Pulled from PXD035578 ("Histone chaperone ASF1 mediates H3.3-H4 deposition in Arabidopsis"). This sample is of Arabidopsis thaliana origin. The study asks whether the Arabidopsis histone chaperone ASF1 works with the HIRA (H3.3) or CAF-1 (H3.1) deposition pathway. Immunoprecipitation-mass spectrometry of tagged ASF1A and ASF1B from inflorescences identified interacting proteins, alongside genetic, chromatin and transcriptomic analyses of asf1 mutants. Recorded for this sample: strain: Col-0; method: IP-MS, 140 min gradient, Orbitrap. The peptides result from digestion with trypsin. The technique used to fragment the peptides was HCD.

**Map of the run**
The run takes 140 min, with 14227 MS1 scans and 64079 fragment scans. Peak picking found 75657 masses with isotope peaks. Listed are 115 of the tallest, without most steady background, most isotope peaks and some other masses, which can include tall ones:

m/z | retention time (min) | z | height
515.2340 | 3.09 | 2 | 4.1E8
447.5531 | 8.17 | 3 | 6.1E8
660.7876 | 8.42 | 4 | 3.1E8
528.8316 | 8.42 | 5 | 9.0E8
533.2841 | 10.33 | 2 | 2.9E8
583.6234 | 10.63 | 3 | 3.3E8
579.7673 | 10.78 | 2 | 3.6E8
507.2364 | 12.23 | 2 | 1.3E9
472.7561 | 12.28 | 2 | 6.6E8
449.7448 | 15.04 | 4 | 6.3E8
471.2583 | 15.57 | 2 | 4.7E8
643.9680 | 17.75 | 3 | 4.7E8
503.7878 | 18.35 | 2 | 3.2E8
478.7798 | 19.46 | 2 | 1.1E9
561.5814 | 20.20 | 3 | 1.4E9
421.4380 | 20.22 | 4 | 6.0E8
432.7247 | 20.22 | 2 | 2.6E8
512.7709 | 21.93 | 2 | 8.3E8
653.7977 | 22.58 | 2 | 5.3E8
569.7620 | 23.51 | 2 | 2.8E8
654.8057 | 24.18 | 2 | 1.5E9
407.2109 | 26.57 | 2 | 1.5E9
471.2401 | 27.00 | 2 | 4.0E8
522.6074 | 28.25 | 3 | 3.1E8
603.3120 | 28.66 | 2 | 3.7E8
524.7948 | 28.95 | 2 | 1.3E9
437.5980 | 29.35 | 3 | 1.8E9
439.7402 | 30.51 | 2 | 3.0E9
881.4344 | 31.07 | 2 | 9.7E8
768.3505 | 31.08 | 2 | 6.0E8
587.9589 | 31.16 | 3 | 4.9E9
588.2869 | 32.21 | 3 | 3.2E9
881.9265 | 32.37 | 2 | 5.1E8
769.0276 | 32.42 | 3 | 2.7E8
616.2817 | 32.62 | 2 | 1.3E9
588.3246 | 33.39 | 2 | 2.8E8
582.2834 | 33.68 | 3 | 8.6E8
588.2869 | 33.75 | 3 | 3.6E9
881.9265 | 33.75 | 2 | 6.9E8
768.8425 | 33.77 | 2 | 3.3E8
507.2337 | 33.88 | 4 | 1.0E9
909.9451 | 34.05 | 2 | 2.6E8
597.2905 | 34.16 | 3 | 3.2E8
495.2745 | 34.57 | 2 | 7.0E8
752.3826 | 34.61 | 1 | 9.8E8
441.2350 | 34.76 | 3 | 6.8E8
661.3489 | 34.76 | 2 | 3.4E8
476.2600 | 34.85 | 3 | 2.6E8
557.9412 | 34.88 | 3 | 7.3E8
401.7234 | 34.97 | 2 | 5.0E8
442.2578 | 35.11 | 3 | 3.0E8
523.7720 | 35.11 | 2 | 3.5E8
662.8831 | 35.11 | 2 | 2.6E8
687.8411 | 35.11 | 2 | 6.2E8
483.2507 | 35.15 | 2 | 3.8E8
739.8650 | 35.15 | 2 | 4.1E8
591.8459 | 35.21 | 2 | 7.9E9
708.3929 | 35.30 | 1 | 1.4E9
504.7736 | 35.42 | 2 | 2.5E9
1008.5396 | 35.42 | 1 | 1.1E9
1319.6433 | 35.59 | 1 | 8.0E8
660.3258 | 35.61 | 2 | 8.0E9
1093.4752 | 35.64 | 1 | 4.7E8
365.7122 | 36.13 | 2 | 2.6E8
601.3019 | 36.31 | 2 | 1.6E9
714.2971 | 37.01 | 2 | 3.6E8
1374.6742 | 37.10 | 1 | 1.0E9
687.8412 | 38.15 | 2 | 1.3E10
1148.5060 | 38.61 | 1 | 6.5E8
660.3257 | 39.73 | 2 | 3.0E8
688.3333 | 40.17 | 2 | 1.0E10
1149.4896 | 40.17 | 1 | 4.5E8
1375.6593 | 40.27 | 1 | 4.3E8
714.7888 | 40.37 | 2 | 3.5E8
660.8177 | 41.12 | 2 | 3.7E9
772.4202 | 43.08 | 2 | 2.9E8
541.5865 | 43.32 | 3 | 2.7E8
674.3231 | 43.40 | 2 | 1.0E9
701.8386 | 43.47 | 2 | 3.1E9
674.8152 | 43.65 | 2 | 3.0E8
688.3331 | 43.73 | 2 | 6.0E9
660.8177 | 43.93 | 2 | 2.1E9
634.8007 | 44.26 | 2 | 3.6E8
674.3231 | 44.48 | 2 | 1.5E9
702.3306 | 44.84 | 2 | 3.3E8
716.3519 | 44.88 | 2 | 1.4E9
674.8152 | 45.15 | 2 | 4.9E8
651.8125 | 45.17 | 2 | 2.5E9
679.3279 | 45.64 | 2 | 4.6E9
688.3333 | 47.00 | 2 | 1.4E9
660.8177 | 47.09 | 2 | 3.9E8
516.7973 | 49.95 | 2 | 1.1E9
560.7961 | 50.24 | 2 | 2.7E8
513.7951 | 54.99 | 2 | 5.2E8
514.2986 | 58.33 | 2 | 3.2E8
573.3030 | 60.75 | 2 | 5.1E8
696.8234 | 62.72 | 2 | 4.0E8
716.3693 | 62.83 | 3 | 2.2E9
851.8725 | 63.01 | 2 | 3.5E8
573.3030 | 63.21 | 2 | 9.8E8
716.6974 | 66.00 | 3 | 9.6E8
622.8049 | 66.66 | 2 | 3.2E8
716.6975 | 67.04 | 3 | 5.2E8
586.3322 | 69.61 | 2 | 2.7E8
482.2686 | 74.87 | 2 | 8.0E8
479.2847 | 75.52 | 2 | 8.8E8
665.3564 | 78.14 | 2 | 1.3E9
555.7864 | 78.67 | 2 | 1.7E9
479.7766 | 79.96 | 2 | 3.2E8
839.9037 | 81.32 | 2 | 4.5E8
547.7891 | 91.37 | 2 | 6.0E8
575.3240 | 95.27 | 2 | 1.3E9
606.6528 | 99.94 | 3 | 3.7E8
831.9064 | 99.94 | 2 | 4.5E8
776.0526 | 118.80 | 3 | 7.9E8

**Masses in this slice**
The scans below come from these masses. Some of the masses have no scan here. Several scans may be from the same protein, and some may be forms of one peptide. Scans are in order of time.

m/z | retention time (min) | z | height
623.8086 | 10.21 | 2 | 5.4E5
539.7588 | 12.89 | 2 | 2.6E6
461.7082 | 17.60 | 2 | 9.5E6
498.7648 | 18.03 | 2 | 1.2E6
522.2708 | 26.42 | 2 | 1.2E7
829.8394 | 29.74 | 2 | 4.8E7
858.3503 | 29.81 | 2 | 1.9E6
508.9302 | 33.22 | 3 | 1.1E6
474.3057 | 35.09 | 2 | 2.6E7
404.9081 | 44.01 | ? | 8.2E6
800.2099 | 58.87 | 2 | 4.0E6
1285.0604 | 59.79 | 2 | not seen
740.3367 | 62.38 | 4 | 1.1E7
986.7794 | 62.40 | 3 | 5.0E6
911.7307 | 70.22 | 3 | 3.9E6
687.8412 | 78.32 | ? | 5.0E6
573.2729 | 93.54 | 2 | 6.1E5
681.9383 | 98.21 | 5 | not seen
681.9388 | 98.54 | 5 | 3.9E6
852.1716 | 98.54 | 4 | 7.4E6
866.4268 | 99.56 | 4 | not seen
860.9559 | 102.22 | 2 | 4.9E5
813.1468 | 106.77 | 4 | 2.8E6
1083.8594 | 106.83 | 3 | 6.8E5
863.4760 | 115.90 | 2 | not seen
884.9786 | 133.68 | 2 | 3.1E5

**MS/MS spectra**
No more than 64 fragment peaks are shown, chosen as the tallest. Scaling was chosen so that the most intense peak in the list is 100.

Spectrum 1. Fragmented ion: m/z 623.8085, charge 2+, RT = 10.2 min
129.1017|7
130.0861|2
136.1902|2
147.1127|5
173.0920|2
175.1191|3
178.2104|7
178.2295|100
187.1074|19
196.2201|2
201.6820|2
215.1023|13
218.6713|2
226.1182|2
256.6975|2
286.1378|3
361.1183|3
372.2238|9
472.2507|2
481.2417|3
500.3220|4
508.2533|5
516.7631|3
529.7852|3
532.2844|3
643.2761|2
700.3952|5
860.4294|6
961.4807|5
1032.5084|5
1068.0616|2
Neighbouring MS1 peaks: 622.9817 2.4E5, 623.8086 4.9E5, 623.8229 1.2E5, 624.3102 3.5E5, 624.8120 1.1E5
Peak identities: 129.1017 y1-H2O | 130.0861 y1-NH3 | 147.1127 y1 | 187.1074 a2 | 215.1023 b2 | 286.1378 b3 | 361.1183 internal-C(cam)AE | 372.2238 y3 | 481.2417 y8²⁺ | 500.3220 y4 | 508.2533 y9-NH3²⁺ | 516.7631 y9²⁺ | 700.3952 y6 | 860.4294 y7 | 961.4807 y8 | 1032.5084 y9
Peptide candidates:
* DVATC(cam)AEKPQK (prob. 0.99)

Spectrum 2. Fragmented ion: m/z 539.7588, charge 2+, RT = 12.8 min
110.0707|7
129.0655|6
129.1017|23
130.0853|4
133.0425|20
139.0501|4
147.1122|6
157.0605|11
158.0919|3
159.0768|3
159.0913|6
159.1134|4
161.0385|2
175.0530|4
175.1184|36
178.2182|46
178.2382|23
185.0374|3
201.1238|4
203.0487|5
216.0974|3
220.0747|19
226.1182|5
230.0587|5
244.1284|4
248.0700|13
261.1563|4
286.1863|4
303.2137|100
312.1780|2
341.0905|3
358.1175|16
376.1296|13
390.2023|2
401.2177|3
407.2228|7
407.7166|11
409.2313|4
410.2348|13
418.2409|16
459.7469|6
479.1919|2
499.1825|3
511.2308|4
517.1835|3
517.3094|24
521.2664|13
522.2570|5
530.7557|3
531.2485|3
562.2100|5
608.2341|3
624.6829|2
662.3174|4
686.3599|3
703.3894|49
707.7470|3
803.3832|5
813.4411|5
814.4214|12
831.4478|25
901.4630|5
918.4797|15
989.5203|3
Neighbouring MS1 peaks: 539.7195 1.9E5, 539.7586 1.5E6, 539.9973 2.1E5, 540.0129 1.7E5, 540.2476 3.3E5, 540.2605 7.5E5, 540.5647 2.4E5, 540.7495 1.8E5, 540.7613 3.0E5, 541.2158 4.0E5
Peak identities: 133.0425 a1 | 158.0919 y1-NH3 | 159.0913 immonium W | 175.1184 y1 | 216.0974 internal-SQ | 220.0747 a2 | 230.0587 b2-H2O | 244.1284 internal-DK | 248.0700 b2 | 286.1863 y2-NH3 | 303.2137 y2 | 358.1175 b3-H2O | 376.1296 b3 | 401.2177 y3-NH3 | 407.2228 y6-H2O²⁺ | 407.7166 y6-NH3²⁺ | 418.2409 y3 | 459.7469 y7²⁺ | 517.3094 y4 | 530.7557 p-H2O²⁺ | 531.2485 p-NH3²⁺ | 562.2100 b4 | 686.3599 y5-NH3 | 703.3894 y5 | 813.4411 y6-H2O | 814.4214 y6-NH3 | 831.4478 y6 | 918.4797 y7
Peptide candidates:
* C(cam)SQWVDKR (prob. 0.99)

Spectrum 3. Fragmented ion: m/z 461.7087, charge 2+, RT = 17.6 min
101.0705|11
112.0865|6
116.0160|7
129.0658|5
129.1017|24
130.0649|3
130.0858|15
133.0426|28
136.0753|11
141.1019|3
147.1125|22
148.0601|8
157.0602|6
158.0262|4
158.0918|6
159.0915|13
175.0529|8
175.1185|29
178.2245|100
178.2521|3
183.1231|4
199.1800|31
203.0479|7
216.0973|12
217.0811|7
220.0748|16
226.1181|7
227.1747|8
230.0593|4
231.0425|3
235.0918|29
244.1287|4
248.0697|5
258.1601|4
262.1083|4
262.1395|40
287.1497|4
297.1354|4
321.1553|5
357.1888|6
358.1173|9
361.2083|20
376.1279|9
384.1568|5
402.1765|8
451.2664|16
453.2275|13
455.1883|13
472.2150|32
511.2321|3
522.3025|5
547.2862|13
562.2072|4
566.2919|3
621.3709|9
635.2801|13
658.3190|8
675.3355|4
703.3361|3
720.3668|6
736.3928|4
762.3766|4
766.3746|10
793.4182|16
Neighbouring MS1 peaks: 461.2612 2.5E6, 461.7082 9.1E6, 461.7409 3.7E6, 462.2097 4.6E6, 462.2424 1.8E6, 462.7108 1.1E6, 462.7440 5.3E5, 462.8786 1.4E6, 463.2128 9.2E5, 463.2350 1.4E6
Compared with scan 2, the neutral mass is about 156.10 Da lighter. Shared peaks include scan 2's b2, b3 and b4. Shifted by that mass: that scan's y2 to 147.1125 (y1 here), y3 to 262.1395 (y2 here), y4 to 361.2083 (y3 here), y5 to 547.2862 (y4 here), y7 to 762.3766 (y6 here).
Peak identities: 101.0705 immonium Q | 129.1017 y1-H2O | 130.0858 y1-NH3 | 133.0426 a1 | 147.1125 y1 | 159.0915 immonium W | 220.0748 a2 | 230.0593 b2-H2O | 244.1287 y2-H2O | 248.0697 b2 | 262.1395 y2 | 358.1173 b3-H2O | 361.2083 y3 | 376.1279 b3 | 402.1765 internal-SQW | 547.2862 y4 | 562.2072 b4 | 658.3190 y5-NH3 | 762.3766 y6
Peptide candidates:
* C(cam)SQWVDK (prob. 0.99)
Likely also present: KGDVIAYR (2+, m/z 461.26): 175.1185 y1 | 522.3025 y4 | 621.3709 y5 | 736.3928 y6 | 793.4182 y7

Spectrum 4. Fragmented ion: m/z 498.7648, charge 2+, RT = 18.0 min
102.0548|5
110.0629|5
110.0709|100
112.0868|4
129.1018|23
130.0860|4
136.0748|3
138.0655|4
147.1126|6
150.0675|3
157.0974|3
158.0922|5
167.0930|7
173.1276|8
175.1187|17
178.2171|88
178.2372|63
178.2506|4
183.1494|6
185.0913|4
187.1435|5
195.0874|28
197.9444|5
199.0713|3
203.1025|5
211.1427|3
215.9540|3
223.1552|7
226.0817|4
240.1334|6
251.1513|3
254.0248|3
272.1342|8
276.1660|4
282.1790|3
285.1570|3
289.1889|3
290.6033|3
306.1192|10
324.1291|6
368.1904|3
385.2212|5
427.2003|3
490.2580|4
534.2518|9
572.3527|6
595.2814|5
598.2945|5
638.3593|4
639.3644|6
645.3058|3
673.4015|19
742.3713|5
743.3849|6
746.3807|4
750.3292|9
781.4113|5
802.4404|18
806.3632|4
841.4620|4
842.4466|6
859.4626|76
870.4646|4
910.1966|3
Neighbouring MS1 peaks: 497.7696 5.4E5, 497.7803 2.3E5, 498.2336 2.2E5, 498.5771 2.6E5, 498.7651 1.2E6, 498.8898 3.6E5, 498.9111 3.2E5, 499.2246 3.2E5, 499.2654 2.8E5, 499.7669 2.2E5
Peak identities: 102.0548 immonium E | 110.0709 immonium H | 112.0868 immonium R-NH3 | 158.0922 y1-NH3 | 167.0930 a2 | 175.1187 y1 | 195.0874 b2 | 272.1342 y2-NH3 | 306.1192 b3-H2O | 324.1291 b3 | 385.2212 y3-NH3 | 572.3527 y5 | 595.2814 b6 | 673.4015 y6 | 802.4404 y7 | 859.4626 y8
Peptide candidates:
* HGETGLLNR (prob. 0.99)

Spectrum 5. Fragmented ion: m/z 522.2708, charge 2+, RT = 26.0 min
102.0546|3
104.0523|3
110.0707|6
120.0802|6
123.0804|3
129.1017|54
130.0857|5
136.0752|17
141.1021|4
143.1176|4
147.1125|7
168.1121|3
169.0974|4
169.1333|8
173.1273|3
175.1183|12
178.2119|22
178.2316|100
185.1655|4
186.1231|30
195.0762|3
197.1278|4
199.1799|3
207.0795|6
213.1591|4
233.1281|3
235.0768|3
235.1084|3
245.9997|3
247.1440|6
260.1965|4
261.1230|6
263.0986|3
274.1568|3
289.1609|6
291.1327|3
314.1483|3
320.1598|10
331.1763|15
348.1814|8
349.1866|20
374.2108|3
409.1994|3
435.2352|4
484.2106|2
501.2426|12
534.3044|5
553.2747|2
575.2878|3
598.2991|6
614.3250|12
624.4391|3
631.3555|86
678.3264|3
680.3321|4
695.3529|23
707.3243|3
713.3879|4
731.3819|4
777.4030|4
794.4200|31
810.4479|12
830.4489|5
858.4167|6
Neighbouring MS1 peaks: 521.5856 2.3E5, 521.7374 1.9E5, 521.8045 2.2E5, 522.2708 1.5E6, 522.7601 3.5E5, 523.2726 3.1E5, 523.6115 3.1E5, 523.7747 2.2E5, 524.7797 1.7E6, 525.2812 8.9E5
Peak identities: 104.0523 immonium M | 136.0752 immonium Y | 168.1121 b2-H2O | 169.0974 b2-NH3 | 175.1183 y1 | 186.1231 b2 | 331.1763 b3-H2O | 348.1814 y5²⁺ | 349.1866 b3 | 435.2352 y3 | 534.3044 y4-CH4SO | 598.2991 y4 | 631.3555 y5-CH4SO | 678.3264 y5-NH3 | 695.3529 y5 | 794.4200 y6-CH4SO | 858.4167 y6
Peptide candidates:
* GKYPYIM(ox)R (prob. 0.99)

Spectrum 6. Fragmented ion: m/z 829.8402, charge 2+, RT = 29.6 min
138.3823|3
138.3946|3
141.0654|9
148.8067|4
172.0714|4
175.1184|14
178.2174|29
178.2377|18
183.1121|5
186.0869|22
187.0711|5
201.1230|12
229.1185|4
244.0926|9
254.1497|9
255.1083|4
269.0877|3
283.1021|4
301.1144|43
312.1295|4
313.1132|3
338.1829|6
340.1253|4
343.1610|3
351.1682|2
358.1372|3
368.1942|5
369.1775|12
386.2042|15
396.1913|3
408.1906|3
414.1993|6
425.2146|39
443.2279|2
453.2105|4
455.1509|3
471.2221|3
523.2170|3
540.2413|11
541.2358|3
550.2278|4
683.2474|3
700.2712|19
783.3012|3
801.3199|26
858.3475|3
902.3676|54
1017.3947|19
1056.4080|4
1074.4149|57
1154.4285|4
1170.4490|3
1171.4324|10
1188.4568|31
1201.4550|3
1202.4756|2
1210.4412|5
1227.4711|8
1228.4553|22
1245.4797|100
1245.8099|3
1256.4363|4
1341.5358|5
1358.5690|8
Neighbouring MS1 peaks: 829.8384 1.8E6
Peak identities: 172.0714 internal-GN | 175.1184 y1 | 186.0869 b3 | 187.0711 internal-AD | 201.1230 internal-DL-CO | 229.1185 internal-DL | 244.0926 internal-GAD | 283.1021 b4-H2O | 301.1144 b4 | 338.1829 y2 | 386.2042 a5 | 396.1913 b5-H2O | 408.1906 y3-NH3 | 414.1993 b5 | 425.2146 y3 | 443.2279 a6 | 453.2105 b6-H2O | 471.2221 b6 | 523.2170 y4-NH3 | 540.2413 y4 | 683.2474 y5-NH3 | 700.2712 y5 | 801.3199 y6 | 902.3676 y7 | 1017.3947 y8 | 1056.4080 y9-H2O | 1074.4149 y9 | 1170.4490 y10-H2O | 1171.4324 y10-NH3 | 1188.4568 y10 | 1227.4711 y11-H2O | 1228.4553 y11-NH3 | 1245.4797 y11 | 1341.5358 y12-NH3 | 1358.5690 y12
Peptide candidates:
* GGADLGNGDTTC(cam)DSYR (prob. 0.99)

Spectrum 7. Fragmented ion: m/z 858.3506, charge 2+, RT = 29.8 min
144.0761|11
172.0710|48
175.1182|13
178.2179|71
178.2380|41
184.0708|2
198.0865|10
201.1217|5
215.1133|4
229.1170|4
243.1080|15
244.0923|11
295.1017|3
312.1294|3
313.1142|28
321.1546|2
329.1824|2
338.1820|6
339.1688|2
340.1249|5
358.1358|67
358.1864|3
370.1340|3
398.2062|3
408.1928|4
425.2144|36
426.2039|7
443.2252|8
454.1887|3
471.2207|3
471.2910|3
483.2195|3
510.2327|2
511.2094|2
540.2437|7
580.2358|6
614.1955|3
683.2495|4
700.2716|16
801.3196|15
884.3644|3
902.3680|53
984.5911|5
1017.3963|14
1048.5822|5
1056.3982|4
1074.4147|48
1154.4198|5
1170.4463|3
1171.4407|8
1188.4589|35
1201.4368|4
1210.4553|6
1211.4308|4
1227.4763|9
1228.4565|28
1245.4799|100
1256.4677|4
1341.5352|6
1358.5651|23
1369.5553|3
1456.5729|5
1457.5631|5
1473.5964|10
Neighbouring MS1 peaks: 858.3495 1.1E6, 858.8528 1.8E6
Compared with scan 6, this peptide measures about 57.02 Da heavier. Recurring here: that scan's y5, y6, y7, y8, y9, y10, y11 and y12. Moved by the same mass: that scan's b3 to 243.1080, b4 to 358.1358, b5 to 471.2207.
Peak identities: 144.0761 a2 | 172.0710 b2 | 175.1182 y1 | 201.1217 internal-DL-CO | 215.1133 a3 | 229.1170 internal-DL | 243.1080 b3 | 244.0923 internal-GAD | 321.1546 y2-NH3 | 338.1820 y2 | 340.1249 b4-H2O | 358.1358 b4 | 425.2144 y3 | 443.2252 a5 | 471.2207 b5 | 510.2327 b6-H2O | 540.2437 y4 | 683.2495 y5-NH3 | 700.2716 y5 | 801.3196 y6 | 884.3644 y7-H2O | 902.3680 y7 | 1017.3963 y8 | 1056.3982 y9-H2O | 1074.4147 y9 | 1170.4463 y10-H2O | 1171.4407 y10-NH3 | 1188.4589 y10 | 1227.4763 y11-H2O | 1228.4565 y11-NH3 | 1245.4799 y11 | 1341.5352 y12-NH3 | 1358.5651 y12 | 1456.5729 y13-NH3 | 1473.5964 y13
Peptide candidates:
* (cam)-GGADLGNGDTTC(cam)DSYR (prob. 0.65)

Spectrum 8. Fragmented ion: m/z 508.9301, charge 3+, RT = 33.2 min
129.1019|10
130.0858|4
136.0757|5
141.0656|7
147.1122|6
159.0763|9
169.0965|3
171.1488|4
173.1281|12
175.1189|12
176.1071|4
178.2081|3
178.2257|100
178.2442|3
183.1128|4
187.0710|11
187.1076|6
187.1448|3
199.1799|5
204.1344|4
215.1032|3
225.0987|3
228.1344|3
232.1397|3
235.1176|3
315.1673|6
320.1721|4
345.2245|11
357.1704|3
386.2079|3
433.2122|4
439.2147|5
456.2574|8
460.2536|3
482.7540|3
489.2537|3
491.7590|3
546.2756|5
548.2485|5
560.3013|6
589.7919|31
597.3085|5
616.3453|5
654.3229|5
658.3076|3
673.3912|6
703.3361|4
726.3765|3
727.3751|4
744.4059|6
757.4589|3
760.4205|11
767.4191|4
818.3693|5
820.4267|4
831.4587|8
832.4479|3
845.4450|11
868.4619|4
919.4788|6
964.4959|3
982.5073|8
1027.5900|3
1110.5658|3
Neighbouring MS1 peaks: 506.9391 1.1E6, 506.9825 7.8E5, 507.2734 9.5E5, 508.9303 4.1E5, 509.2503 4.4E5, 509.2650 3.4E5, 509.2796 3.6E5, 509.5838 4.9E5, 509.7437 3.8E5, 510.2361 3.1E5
Peak identities: 175.1189 y1 | 187.1076 a2 | 215.1032 b2 | 232.1397 y2 | 345.2245 y3 | 460.2536 y4 | 482.7540 y9-H2O²⁺ | 491.7590 y9²⁺ | 616.3453 y6 | 726.3765 y7-H2O | 727.3751 y7-NH3 | 744.4059 y7 | 845.4450 y8 | 964.4959 y9-H2O | 982.5073 y9 | 1110.5658 y10
Peptide candidates:
* VDSIQHTQGVDIGR (prob. 0.99)

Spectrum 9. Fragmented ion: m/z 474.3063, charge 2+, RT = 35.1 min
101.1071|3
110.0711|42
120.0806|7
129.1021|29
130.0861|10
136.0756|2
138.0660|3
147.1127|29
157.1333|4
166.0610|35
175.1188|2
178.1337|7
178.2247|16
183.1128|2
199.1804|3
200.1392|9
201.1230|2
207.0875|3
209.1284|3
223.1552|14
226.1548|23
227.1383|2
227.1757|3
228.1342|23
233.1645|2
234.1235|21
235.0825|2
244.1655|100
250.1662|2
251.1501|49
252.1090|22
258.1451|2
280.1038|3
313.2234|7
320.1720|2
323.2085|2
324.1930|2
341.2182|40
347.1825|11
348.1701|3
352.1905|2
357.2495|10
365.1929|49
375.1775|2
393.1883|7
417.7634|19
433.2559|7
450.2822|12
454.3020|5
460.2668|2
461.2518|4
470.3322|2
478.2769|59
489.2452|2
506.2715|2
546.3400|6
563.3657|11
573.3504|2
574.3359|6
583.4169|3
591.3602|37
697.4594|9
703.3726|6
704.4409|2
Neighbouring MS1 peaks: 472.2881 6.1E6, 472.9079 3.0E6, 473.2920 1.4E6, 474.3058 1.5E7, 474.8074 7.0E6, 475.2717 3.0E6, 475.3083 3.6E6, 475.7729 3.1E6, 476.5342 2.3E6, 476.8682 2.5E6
Peak identities: 101.1071 immonium K | 110.0711 immonium H | 129.1021 y1-H2O | 130.0861 y1-NH3 | 147.1127 y1 | 199.1804 internal-LL-CO | 200.1392 internal-NL-CO | 223.1552 a2 | 226.1548 y2-H2O | 227.1383 y2-NH3 | 227.1757 internal-LL | 228.1342 internal-NL | 244.1655 y2 | 251.1501 b2 | 252.1090 internal-HN | 341.2182 internal-NLL | 347.1825 b3-H2O | 348.1701 b3-NH3 | 357.2495 y3 | 365.1929 b3 | 417.7634 y7²⁺ | 450.2822 a4 | 454.3020 internal-NLLL | 460.2668 b4-H2O | 461.2518 b4-NH3 | 470.3322 y4 | 478.2769 b4 | 563.3657 a5 | 573.3504 b5-H2O | 574.3359 b5-NH3 | 583.4169 y5 | 591.3602 b5 | 697.4594 y6 | 704.4409 b6
Peptide candidates:
* IHNLLLPK (prob. 0.99)

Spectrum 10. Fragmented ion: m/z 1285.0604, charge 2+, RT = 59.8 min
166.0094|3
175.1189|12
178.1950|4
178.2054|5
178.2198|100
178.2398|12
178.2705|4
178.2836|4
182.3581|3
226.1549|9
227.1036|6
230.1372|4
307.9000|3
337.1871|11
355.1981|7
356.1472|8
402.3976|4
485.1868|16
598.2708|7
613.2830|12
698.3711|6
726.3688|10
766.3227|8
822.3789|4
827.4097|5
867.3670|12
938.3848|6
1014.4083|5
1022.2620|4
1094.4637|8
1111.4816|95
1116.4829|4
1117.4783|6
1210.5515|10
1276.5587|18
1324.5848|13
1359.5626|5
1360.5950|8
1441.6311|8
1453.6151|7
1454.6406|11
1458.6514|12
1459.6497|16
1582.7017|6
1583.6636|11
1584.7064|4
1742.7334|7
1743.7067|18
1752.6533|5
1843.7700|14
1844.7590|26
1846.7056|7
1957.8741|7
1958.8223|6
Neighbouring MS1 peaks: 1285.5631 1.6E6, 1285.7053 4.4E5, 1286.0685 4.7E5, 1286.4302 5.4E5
Peak identities: 175.1189 y1 | 226.1549 b2 | 227.1036 internal-PE | 337.1871 b3-H2O | 355.1981 b3 | 356.1472 internal-PEE | 485.1868 internal-PEEE | 598.2708 internal-PEEEI | 613.2830 b5 | 698.3711 a6 | 726.3688 b6 | 766.3227 y6 | 827.4097 b7 | 867.3670 y7 | 1094.4637 y9-NH3 | 1111.4816 y9 | 1116.4829 b9 | 1117.4783 b9 iso1 | 1210.5515 y10 | 1276.5587 p-NH3²⁺ | 1324.5848 y11 | 1359.5626 b11 | 1441.6311 b12-NH3 | 1453.6151 y12 | 1458.6514 b12 | 1459.6497 b12 iso1 | 1582.7017 y13 | 1742.7334 y14 | 1843.7700 y15 | 1844.7590 y15 iso1
Peptide candidates:
* KPEEEITC(cam)EENVPFTC(cam)SQTDR (prob. 0.99)

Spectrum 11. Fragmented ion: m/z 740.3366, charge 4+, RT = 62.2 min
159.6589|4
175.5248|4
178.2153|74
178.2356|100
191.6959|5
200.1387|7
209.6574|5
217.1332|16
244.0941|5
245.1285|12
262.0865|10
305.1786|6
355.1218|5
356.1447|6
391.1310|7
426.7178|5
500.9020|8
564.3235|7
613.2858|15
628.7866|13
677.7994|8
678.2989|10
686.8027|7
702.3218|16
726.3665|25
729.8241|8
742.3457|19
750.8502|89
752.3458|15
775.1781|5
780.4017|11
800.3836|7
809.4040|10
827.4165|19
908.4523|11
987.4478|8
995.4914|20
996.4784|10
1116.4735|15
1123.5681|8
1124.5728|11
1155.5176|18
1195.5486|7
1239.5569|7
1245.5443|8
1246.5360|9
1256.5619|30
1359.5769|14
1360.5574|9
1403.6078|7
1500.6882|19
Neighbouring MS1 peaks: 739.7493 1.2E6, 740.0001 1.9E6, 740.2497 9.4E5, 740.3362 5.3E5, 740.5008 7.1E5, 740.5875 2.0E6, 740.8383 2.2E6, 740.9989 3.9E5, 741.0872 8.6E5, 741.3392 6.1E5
Relative to scan 10, this peptide measures about 389.21 Da heavier. Shared peaks include that scan's b5, b6, b7, b9 and b11. Moved by the same mass: scan 10's y1 to 564.3235 (y4 here), y6 to 1155.5176 (y9 here), y7 to 1256.5619 (y10 here), y9 to 1500.6882 (y12 here).
Peak identities: 217.1332 internal-PF-CO | 244.0941 internal-EN | 245.1285 internal-PF | 262.0865 internal-TC(cam) | 356.1447 internal-PEE | 391.1310 internal-TC(cam)E | 500.9020 y12³⁺ | 564.3235 y4 | 613.2858 b5 | 628.7866 y10²⁺ | 702.3218 y11²⁺ | 726.3665 b6 | 729.8241 b12²⁺ | 742.3457 y12-NH3²⁺ | 750.8502 y12²⁺ | 780.4017 y6 | 800.3836 y13²⁺ | 809.4040 b7-H2O | 827.4165 b7 | 908.4523 y7 | 987.4478 b8 | 995.4914 y8 | 1116.4735 b9 | 1155.5176 y9 | 1239.5569 y10-NH3 | 1245.5443 b10 | 1256.5619 y10 | 1359.5769 b11 | 1500.6882 y12
Peptide candidates:
* KPEEEITC(cam)EENVPFTC(cam)SQTDRFNK (prob. 0.99)

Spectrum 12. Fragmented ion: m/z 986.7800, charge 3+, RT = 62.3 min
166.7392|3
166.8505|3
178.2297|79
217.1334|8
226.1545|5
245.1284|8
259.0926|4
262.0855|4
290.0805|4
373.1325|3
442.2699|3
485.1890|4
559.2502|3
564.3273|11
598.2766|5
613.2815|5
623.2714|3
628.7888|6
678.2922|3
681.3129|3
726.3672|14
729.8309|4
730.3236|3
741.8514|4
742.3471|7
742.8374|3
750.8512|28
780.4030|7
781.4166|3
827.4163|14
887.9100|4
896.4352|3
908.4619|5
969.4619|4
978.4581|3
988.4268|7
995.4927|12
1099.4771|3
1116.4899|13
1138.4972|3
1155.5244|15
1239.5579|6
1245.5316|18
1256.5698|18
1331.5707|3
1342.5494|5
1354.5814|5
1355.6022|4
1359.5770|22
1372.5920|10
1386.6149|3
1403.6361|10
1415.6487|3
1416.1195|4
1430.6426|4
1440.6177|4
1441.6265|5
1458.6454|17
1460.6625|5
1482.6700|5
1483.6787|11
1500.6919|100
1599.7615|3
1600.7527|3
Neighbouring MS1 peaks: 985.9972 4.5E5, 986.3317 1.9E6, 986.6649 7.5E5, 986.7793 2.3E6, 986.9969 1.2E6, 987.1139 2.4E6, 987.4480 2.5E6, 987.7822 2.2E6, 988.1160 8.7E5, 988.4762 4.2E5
The same neutral mass as scan 11, at another charge and at about the same time. The peaks in common include scan 11's y6, y7, y8, y9, y10, y10²⁺, y12 and y12²⁺.
Peak identities: 217.1334 internal-PF-CO | 226.1545 b2 | 245.1284 internal-PF | 259.0926 internal-EE | 262.0855 internal-TC(cam) | 290.0805 internal-C(cam)E | 485.1890 internal-PEEE | 564.3273 y4 | 598.2766 internal-PEEEI | 613.2815 b5 | 623.2714 b10²⁺ | 628.7888 y10²⁺ | 726.3672 b6 | 729.8309 b12²⁺ | 741.8514 y12-H2O²⁺ | 742.3471 y12-H2O²⁺ iso1 | 750.8512 y12²⁺ | 780.4030 y6 | 827.4163 b7 | 908.4619 y7 | 978.4581 y8-NH3 | 995.4927 y8 | 1116.4899 b9 | 1138.4972 y9-NH3 | 1155.5244 y9 | 1245.5316 b10 | 1256.5698 y10 | 1342.5494 b11-NH3 | 1359.5770 b11 | 1386.6149 y11-NH3 | 1403.6361 y11 | 1430.6426 a12 | 1441.6265 b12-NH3 | 1458.6454 b12 | 1482.6700 y12-H2O | 1483.6787 y12-NH3 | 1500.6919 y12 | 1599.7615 y13 | 1600.7527 y13 iso1
Peptide candidates:
* KPEEEITC(cam)EENVPFTC(cam)SQTDRFNK (prob. 0.99)

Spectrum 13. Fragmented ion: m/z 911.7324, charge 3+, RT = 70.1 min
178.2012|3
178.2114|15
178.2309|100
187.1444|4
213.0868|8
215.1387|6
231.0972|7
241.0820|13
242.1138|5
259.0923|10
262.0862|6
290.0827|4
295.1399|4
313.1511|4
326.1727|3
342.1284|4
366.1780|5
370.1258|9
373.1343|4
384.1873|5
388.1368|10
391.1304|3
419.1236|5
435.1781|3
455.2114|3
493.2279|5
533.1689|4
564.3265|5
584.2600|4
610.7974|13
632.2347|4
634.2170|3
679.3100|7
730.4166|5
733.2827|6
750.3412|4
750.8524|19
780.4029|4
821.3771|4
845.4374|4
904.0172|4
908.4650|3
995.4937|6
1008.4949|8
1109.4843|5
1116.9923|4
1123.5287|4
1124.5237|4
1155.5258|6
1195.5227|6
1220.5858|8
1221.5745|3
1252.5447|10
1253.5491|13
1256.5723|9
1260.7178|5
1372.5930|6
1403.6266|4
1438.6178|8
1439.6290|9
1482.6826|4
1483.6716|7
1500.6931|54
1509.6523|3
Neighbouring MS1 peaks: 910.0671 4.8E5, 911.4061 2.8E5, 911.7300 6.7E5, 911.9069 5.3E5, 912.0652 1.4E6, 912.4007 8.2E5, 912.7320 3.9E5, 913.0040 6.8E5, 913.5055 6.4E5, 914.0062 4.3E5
Against scan 11, the neutral mass is about 225.14 Da lighter. The peaks in common include scan 11's y4, y6, y7, y8, y9, y10, y12 and y12²⁺. Moved by the same mass: that scan's b5 to 388.1368 (b3 here).
Peak identities: 231.0972 a2 | 241.0820 b2-H2O | 259.0923 b2 | 370.1258 b3-H2O | 373.1343 internal-EEN | 388.1368 b3 | 391.1304 internal-TC(cam)E | 419.1236 internal-C(cam)EE | 533.1689 internal-C(cam)EEN | 564.3265 y4 | 584.2600 b5-H2O | 750.8524 y12²⁺ | 780.4029 y6 | 908.4650 y7 | 995.4937 y8 | 1116.9923 y18²⁺ | 1155.5258 y9 | 1256.5723 y10 | 1482.6826 y12-H2O | 1483.6716 y12-NH3 | 1500.6931 y12
Peptide candidates:
* EEEITC(cam)EENVPFTC(cam)SQTDRFNK (prob. 0.99)

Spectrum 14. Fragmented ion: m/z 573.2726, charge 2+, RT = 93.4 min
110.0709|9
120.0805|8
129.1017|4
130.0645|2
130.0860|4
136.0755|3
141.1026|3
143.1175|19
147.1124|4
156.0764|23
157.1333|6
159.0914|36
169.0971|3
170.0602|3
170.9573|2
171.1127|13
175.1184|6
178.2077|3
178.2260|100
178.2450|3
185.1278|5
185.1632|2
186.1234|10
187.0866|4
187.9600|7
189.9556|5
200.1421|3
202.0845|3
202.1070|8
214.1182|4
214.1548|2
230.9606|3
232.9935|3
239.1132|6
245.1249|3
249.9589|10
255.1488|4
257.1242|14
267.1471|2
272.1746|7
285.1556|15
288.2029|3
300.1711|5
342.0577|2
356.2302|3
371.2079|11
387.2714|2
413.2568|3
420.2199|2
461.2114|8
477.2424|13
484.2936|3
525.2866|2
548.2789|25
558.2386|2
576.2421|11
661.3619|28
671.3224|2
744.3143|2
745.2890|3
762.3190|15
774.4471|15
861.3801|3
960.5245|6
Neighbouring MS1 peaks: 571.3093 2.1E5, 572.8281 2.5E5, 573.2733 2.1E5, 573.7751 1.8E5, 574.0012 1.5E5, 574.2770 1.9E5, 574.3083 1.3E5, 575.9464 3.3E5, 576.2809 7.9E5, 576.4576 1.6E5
Peak identities: 110.0709 immonium H | 120.0805 immonium F | 143.1175 a2 | 156.0764 y1 | 159.0914 immonium W | 171.1127 b2 | 239.1132 y2-H2O | 257.1242 y2 | 267.1471 b3-H2O | 285.1556 b3 | 461.2114 y4 | 576.2421 y5 | 744.3143 y6-H2O | 762.3190 y6 | 861.3801 y7
Peptide candidates:
* GLNVWDGFTH (prob. 0.99)

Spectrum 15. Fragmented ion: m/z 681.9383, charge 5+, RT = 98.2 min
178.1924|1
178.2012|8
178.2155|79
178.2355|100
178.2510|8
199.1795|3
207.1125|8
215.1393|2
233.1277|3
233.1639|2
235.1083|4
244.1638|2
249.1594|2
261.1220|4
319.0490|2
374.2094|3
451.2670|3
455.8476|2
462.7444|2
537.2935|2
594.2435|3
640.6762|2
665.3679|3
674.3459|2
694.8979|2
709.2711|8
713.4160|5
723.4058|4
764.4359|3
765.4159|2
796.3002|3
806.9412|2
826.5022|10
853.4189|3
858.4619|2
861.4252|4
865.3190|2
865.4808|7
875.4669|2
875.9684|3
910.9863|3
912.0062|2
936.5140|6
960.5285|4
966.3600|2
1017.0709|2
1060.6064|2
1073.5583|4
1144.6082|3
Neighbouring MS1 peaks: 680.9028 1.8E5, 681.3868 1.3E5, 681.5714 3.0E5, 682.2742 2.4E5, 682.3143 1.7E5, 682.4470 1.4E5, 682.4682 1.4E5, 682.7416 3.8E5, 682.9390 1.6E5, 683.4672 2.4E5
Peak identities: 374.2094 y6-NH3²⁺ | 451.2670 y3 | 537.2935 y9²⁺ | 594.2435 b5 | 640.6762 y17³⁺ | 665.3679 y5 | 709.2711 b6 | 764.4359 y6 | 796.3002 b7 | 806.9412 y14²⁺ | 865.3190 b8-H2O | 865.4808 y7 | 875.4669 y15²⁺ | 875.9684 y15²⁺ iso1 | 910.9863 y16²⁺ | 936.5140 y8 | 960.5285 y17²⁺ | 966.3600 b9-H2O | 1017.0709 y18²⁺ | 1073.5583 y9 | 1144.6082 y10
Peptide candidates:
* RC(cam)YGGDSSTEPYIVAHNQLLAHATVVDLYR (prob. 0.99)

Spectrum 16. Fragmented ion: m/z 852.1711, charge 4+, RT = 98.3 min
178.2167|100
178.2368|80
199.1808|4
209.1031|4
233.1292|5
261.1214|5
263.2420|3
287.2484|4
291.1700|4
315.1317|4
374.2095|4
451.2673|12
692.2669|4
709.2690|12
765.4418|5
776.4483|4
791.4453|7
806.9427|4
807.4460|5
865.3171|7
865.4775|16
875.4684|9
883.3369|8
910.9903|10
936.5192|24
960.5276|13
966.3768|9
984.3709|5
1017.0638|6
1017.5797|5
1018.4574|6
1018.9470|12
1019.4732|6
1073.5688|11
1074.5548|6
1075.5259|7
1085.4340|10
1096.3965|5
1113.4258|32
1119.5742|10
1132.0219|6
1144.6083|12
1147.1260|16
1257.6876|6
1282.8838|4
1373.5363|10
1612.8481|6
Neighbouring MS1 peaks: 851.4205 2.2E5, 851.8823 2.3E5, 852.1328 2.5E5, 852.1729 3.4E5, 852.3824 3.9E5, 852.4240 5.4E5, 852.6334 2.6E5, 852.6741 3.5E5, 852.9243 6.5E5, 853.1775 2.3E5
The same neutral mass as scan 15, at another charge and at about the same time. Shared peaks include scan 15's y8, y9, y10, y14²⁺, y15²⁺, y16²⁺, y17²⁺ and y18²⁺.
Peak identities: 209.1031 internal-AH | 233.1292 internal-PY-CO | 261.1214 internal-PY | 374.2095 y6-NH3²⁺ | 451.2673 y3 | 709.2690 b6 | 806.9427 y14²⁺ | 807.4460 y14²⁺ iso1 | 865.3171 b8-H2O | 865.4775 y7 | 875.4684 y15²⁺ | 883.3369 b8 | 910.9903 y16²⁺ | 936.5192 y8 | 960.5276 y17²⁺ | 966.3768 b9-H2O | 984.3709 b9 | 1017.0638 y18²⁺ | 1018.4574 b18²⁺ | 1073.5688 y9 | 1085.4340 a10 | 1096.3965 b10-NH3 | 1113.4258 b10 | 1144.6083 y10 | 1147.1260 y20²⁺ | 1257.6876 y11 | 1373.5363 b12
Peptide candidates:
* RC(cam)YGGDSSTEPYIVAHNQLLAHATVVDLYR (prob. 0.99)

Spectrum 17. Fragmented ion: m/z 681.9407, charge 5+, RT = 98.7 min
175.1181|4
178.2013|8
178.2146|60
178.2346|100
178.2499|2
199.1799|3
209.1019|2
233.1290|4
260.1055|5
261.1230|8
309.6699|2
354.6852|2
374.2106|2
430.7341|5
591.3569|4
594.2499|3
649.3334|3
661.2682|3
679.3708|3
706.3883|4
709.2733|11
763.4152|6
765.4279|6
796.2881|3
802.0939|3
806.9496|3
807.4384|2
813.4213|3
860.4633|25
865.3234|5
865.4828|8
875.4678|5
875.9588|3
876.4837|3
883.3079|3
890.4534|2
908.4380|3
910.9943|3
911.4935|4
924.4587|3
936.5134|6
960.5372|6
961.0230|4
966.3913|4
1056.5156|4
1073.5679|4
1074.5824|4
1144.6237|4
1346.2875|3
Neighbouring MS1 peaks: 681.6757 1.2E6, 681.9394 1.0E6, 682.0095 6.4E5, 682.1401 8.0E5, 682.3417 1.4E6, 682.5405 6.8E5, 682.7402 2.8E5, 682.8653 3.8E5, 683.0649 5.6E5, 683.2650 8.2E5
Same neutral mass as scan 16, in a different charge state and at about the same time. The peaks in common include that scan's y7, y8, y9, y10, y14²⁺, y15²⁺, y16²⁺ and y17²⁺.
Peak identities: 175.1181 y1 | 260.1055 b4-H2O²⁺ | 374.2106 y6-NH3²⁺ | 594.2499 b5 | 709.2733 b6 | 806.9496 y14²⁺ | 865.3234 b8-H2O | 865.4828 y7 | 875.4678 y15²⁺ | 910.9943 y16²⁺ | 911.4935 y16²⁺ iso1 | 936.5134 y8 | 960.5372 y17²⁺ | 966.3913 b9-H2O | 1073.5679 y9 | 1144.6237 y10
Peptide candidates:
* RC(cam)YGGDSSTEPYIVAHNQLLAHATVVDLYR (prob. 0.90)
Likely also present: VC(cam)PSHVLDFQPGDAFVVR (3+, m/z 681.68): 706.3883 y6 | 763.4152 y7 | 860.4633 y8 | 908.4380 b8

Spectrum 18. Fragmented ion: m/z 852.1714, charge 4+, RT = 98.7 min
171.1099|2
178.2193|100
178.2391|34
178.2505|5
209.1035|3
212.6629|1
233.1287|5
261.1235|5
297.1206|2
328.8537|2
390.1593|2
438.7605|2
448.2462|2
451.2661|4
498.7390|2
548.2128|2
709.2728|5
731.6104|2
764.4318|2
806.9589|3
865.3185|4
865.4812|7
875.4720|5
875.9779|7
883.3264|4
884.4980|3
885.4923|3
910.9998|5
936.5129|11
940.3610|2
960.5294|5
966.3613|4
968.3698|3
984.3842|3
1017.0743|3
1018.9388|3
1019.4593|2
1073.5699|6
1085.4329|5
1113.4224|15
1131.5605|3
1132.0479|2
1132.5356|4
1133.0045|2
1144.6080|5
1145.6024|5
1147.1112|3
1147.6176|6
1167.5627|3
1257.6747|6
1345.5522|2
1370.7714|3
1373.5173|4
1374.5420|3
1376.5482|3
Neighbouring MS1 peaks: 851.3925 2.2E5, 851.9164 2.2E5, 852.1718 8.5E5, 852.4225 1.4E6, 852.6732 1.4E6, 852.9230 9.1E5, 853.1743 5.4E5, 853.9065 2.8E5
Same precursor as scan 16 and at about the same time. Shared peaks include scan 16's y10, y11, y14²⁺, y15²⁺, y16²⁺, y17²⁺, y18²⁺ and y20²⁺.
Peak identities: 451.2661 y3 | 548.2128 b10-H2O²⁺ | 709.2728 b6 | 764.4318 y6 | 806.9589 y14²⁺ | 865.3185 b8-H2O | 865.4812 y7 | 875.4720 y15²⁺ | 875.9779 y15²⁺ iso1 | 883.3264 b8 | 910.9998 y16²⁺ | 936.5129 y8 | 960.5294 y17²⁺ | 966.3613 b9-H2O | 984.3842 b9 | 1017.0743 y18²⁺ | 1073.5699 y9 | 1085.4329 a10 | 1113.4224 b10 | 1144.6080 y10 | 1145.6024 y10 iso1 | 1147.1112 y20²⁺ | 1147.6176 y20²⁺ iso1 | 1257.6747 y11 | 1345.5522 a12 | 1370.7714 y12 | 1373.5173 b12
Peptide candidates:
* RC(cam)YGGDSSTEPYIVAHNQLLAHATVVDLYR (prob. 0.99)

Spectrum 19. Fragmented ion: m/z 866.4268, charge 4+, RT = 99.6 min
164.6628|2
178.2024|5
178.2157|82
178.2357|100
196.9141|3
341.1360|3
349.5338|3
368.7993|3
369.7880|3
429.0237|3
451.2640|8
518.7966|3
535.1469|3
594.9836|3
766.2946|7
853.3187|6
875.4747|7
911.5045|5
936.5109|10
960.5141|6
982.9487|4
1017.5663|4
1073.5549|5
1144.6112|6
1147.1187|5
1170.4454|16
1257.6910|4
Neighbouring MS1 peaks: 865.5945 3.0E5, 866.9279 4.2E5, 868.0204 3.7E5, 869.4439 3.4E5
Peak identities: 451.2640 y3 | 766.2946 b6 | 853.3187 b7 | 875.4747 y15²⁺ | 936.5109 y8 | 960.5141 y17²⁺ | 982.9487 b17²⁺ | 1073.5549 y9 | 1144.6112 y10 | 1147.1187 y20²⁺ | 1170.4454 b10 | 1257.6910 y11
Peptide candidates:
* (cam)-RC(cam)YGGDSSTEPYIVAHNQLLAHATVVDLYR (prob. 0.35)

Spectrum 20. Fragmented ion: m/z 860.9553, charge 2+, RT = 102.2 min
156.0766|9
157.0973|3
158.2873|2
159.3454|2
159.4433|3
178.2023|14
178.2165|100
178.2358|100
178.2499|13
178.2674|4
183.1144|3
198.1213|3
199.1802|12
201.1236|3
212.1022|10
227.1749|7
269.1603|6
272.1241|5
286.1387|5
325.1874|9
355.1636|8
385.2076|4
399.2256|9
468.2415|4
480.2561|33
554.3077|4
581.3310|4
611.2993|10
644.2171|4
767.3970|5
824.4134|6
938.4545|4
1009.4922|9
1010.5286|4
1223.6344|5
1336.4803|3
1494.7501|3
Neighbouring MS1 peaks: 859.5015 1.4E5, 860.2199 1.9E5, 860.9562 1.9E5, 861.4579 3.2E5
Peak identities: 156.0766 y1 | 199.1802 a2 | 227.1749 b2 | 269.1603 y2 | 272.1241 internal-GDV | 286.1387 internal-LGD | 325.1874 internal-PNI | 385.2076 internal-LGDV | 399.2256 b4 | 480.2561 y4 | 581.3310 b6-H2O | 611.2993 y5 | 767.3970 y7 | 824.4134 y8 | 938.4545 y9 | 1009.4922 y10 | 1223.6344 y12 | 1494.7501 y15
Peptide candidates:
* LLGDVTIANGGVMPNIH (prob. 0.99)

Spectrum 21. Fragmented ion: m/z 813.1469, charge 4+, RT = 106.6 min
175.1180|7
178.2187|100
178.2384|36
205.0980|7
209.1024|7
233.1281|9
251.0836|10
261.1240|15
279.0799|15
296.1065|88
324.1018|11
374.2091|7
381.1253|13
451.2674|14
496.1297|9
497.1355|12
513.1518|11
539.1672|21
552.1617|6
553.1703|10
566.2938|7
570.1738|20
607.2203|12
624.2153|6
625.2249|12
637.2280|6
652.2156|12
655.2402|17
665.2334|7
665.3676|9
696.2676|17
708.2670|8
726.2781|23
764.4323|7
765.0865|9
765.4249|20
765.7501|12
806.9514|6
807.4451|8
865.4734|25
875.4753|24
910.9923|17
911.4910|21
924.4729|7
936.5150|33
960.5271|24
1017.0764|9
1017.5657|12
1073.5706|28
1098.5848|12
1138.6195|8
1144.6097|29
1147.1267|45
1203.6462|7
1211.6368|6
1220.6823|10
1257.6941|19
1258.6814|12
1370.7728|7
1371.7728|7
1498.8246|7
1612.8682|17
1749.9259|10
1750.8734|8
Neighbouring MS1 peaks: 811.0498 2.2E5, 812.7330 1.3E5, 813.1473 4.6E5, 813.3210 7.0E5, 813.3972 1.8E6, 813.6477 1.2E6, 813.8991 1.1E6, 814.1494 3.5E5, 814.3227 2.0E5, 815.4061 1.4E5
Compared with scan 15, this peptide measures about 156.10 Da lighter. Shared peaks include that scan's y8, y9, y10, y14²⁺, y15²⁺, y16²⁺, y17²⁺ and y18²⁺. Shifted by that mass: scan 15's b6 to 553.1703 (b5 here).
Peak identities: 175.1180 y1 | 209.1024 internal-AH | 233.1281 internal-PY-CO | 261.1240 internal-PY | 296.1065 a2 | 324.1018 b2 | 374.2091 y6-NH3²⁺ | 381.1253 b3 | 451.2674 y3 | 553.1703 b5 | 566.2938 y4 | 665.3676 y5 | 764.4323 y6 | 765.0865 y20³⁺ | 765.4249 y20³⁺ iso1 | 806.9514 y14²⁺ | 865.4734 y7 | 875.4753 y15²⁺ | 910.9923 y16²⁺ | 911.4910 y16²⁺ iso1 | 936.5150 y8 | 960.5271 y17²⁺ | 1017.0764 y18²⁺ | 1073.5706 y9 | 1098.5848 y19²⁺ | 1138.6195 y20-NH3²⁺ | 1144.6097 y10 | 1147.1267 y20²⁺ | 1211.6368 y21²⁺ | 1257.6941 y11 | 1370.7728 y12 | 1371.7728 y12 iso1 | 1498.8246 y13 | 1612.8682 y14 | 1749.9259 y15
Peptide candidates:
* C(cam)YGGDSSTEPYIVAHNQLLAHATVVDLYR (prob. 0.99)

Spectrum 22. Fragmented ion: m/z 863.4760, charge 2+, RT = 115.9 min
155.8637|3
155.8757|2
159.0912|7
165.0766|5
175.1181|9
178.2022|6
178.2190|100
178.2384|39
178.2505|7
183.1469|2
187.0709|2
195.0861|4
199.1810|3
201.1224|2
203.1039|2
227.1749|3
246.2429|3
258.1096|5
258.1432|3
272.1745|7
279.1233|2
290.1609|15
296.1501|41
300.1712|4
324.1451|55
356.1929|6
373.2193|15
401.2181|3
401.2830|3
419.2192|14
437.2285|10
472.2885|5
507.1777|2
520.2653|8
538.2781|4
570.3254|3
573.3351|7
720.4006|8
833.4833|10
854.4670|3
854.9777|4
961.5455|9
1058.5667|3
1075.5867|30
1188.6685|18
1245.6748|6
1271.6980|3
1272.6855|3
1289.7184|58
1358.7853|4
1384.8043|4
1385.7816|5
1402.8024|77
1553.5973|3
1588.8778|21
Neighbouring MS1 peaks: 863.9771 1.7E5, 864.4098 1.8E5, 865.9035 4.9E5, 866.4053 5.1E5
Peak identities: 159.0912 immonium W | 175.1181 y1 | 201.1224 internal-TV | 272.1745 internal-WI-CO | 296.1501 a2 | 300.1712 internal-WI | 324.1451 b2 | 356.1929 y3-NH3 | 373.2193 y3 | 401.2181 internal-WIT | 419.2192 b3-H2O | 437.2285 b3 | 472.2885 y4 | 520.2653 b4-H2O | 538.2781 b4 | 573.3351 y5 | 720.4006 y6 | 833.4833 y7 | 854.4670 p-H2O²⁺ | 961.5455 y8 | 1058.5667 y9-NH3 | 1075.5867 y9 | 1188.6685 y10 | 1271.6980 y11-H2O | 1272.6855 y11-NH3 | 1289.7184 y11 | 1384.8043 y12-H2O | 1385.7816 y12-NH3 | 1402.8024 y12 | 1588.8778 y13
Peptide candidates:
* HWITINQLFTVPTR (prob. 0.99)

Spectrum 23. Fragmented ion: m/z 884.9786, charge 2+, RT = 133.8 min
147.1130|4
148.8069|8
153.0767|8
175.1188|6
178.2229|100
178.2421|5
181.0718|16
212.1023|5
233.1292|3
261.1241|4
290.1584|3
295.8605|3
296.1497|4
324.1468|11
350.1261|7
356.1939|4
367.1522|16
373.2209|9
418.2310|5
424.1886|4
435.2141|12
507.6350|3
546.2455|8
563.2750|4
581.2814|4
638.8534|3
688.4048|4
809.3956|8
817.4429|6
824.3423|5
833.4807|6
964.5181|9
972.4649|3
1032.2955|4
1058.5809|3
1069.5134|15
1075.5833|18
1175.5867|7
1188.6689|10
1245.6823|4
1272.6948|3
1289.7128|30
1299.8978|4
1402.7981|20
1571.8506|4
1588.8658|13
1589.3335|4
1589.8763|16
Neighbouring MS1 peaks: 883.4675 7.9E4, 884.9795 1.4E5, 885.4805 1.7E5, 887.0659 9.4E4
Against scan 22, the neutral mass is about 43.01 Da heavier. Shared peaks include that scan's y1, y3, y7, y9, y10, y11, y12 and y13. Shifted by that mass: scan 22's b2 to 367.1522, b4 to 581.2814.
Peak identities: 153.0767 a1 | 175.1188 y1 | 181.0718 b1 | 356.1939 y3-NH3 | 367.1522 b2 | 373.2209 y3 | 563.2750 b4-H2O | 581.2814 b4 | 833.4807 y7 | 1075.5833 y9 | 1188.6689 y10 | 1272.6948 y11-NH3 | 1289.7128 y11 | 1402.7981 y12 | 1571.8506 y13-NH3 | 1588.8658 y13 | 1589.8763 y13 iso1
Peptide candidates:
* (carb)-HWITINQLFTVPTR (prob. 0.85)

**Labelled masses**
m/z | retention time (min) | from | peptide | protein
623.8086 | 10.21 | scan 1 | DVATC(cam)AEKPQK | SNL2
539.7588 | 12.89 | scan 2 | C(cam)SQWVDKR | TGG2
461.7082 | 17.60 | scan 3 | C(cam)SQWVDK | TGG2
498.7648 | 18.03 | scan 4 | HGETGLLNR | SNL2
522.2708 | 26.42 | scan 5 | GKYPYIM(ox)R | TGG2
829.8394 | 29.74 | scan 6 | GGADLGNGDTTC(cam)DSYR | TGG2
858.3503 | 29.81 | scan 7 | (cam)-GGADLGNGDTTC(cam)DSYR (uncertain) | TGG2, if the peptide is right
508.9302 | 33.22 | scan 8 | VDSIQHTQGVDIGR | SNL2
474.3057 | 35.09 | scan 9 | IHNLLLPK | RAT5 (or a close relative)
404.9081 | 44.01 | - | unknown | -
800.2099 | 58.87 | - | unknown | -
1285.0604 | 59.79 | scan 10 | KPEEEITC(cam)EENVPFTC(cam)SQTDR | TGG2
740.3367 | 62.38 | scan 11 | KPEEEITC(cam)EENVPFTC(cam)SQTDRFNK | TGG2
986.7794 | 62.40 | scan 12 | KPEEEITC(cam)EENVPFTC(cam)SQTDRFNK | TGG2
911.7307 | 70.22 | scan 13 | EEEITC(cam)EENVPFTC(cam)SQTDRFNK | TGG2
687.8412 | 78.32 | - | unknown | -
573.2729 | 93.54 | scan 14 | GLNVWDGFTH | TGG2 (or a close relative)
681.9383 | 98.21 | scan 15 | RC(cam)YGGDSSTEPYIVAHNQLLAHATVVDLYR | TGG2
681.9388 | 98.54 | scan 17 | RC(cam)YGGDSSTEPYIVAHNQLLAHATVVDLYR | TGG2
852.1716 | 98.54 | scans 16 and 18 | RC(cam)YGGDSSTEPYIVAHNQLLAHATVVDLYR | TGG2
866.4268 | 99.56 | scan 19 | (cam)-RC(cam)YGGDSSTEPYIVAHNQLLAHATVVDLYR (only a guess) | TGG2, if the peptide is right
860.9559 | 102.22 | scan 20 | LLGDVTIANGGVMPNIH | RAT5 (or a close relative)
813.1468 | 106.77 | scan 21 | C(cam)YGGDSSTEPYIVAHNQLLAHATVVDLYR | TGG2
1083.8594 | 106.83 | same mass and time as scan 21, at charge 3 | C(cam)YGGDSSTEPYIVAHNQLLAHATVVDLYR | TGG2
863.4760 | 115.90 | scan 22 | HWITINQLFTVPTR | TGG2
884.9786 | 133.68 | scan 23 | (carb)-HWITINQLFTVPTR | TGG2

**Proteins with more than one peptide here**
- Scans 1, 4 and 8: 3 peptides of Paired amphipathic helix protein Sin3-like 2 (SNL2, Q9LFQ3). These scans cover residues 796-804, 821-831 and 890-903 of its 1367 residues.
- Scans 2, 3, 5, 6, 10, 11, 12, 13, 14, 15, 16, 17, 18, 21, 22 and 23: 11 peptides of Myrosinase 2 (TGG2, Q9C5C2). These scans cover residues 29-52, 77-86, 92-107, 211-224, 236-272 and 322-329 of its 547 residues. 1 of the peptides could also come from a close relative. Scans 7 and 19 may belong here too.
- Scans 9 and 20: 2 peptides of Histone H2A.6 (RAT5, Q9LD28). These scans cover residues 98-120 of its 130 residues. Each could also come from a close relative.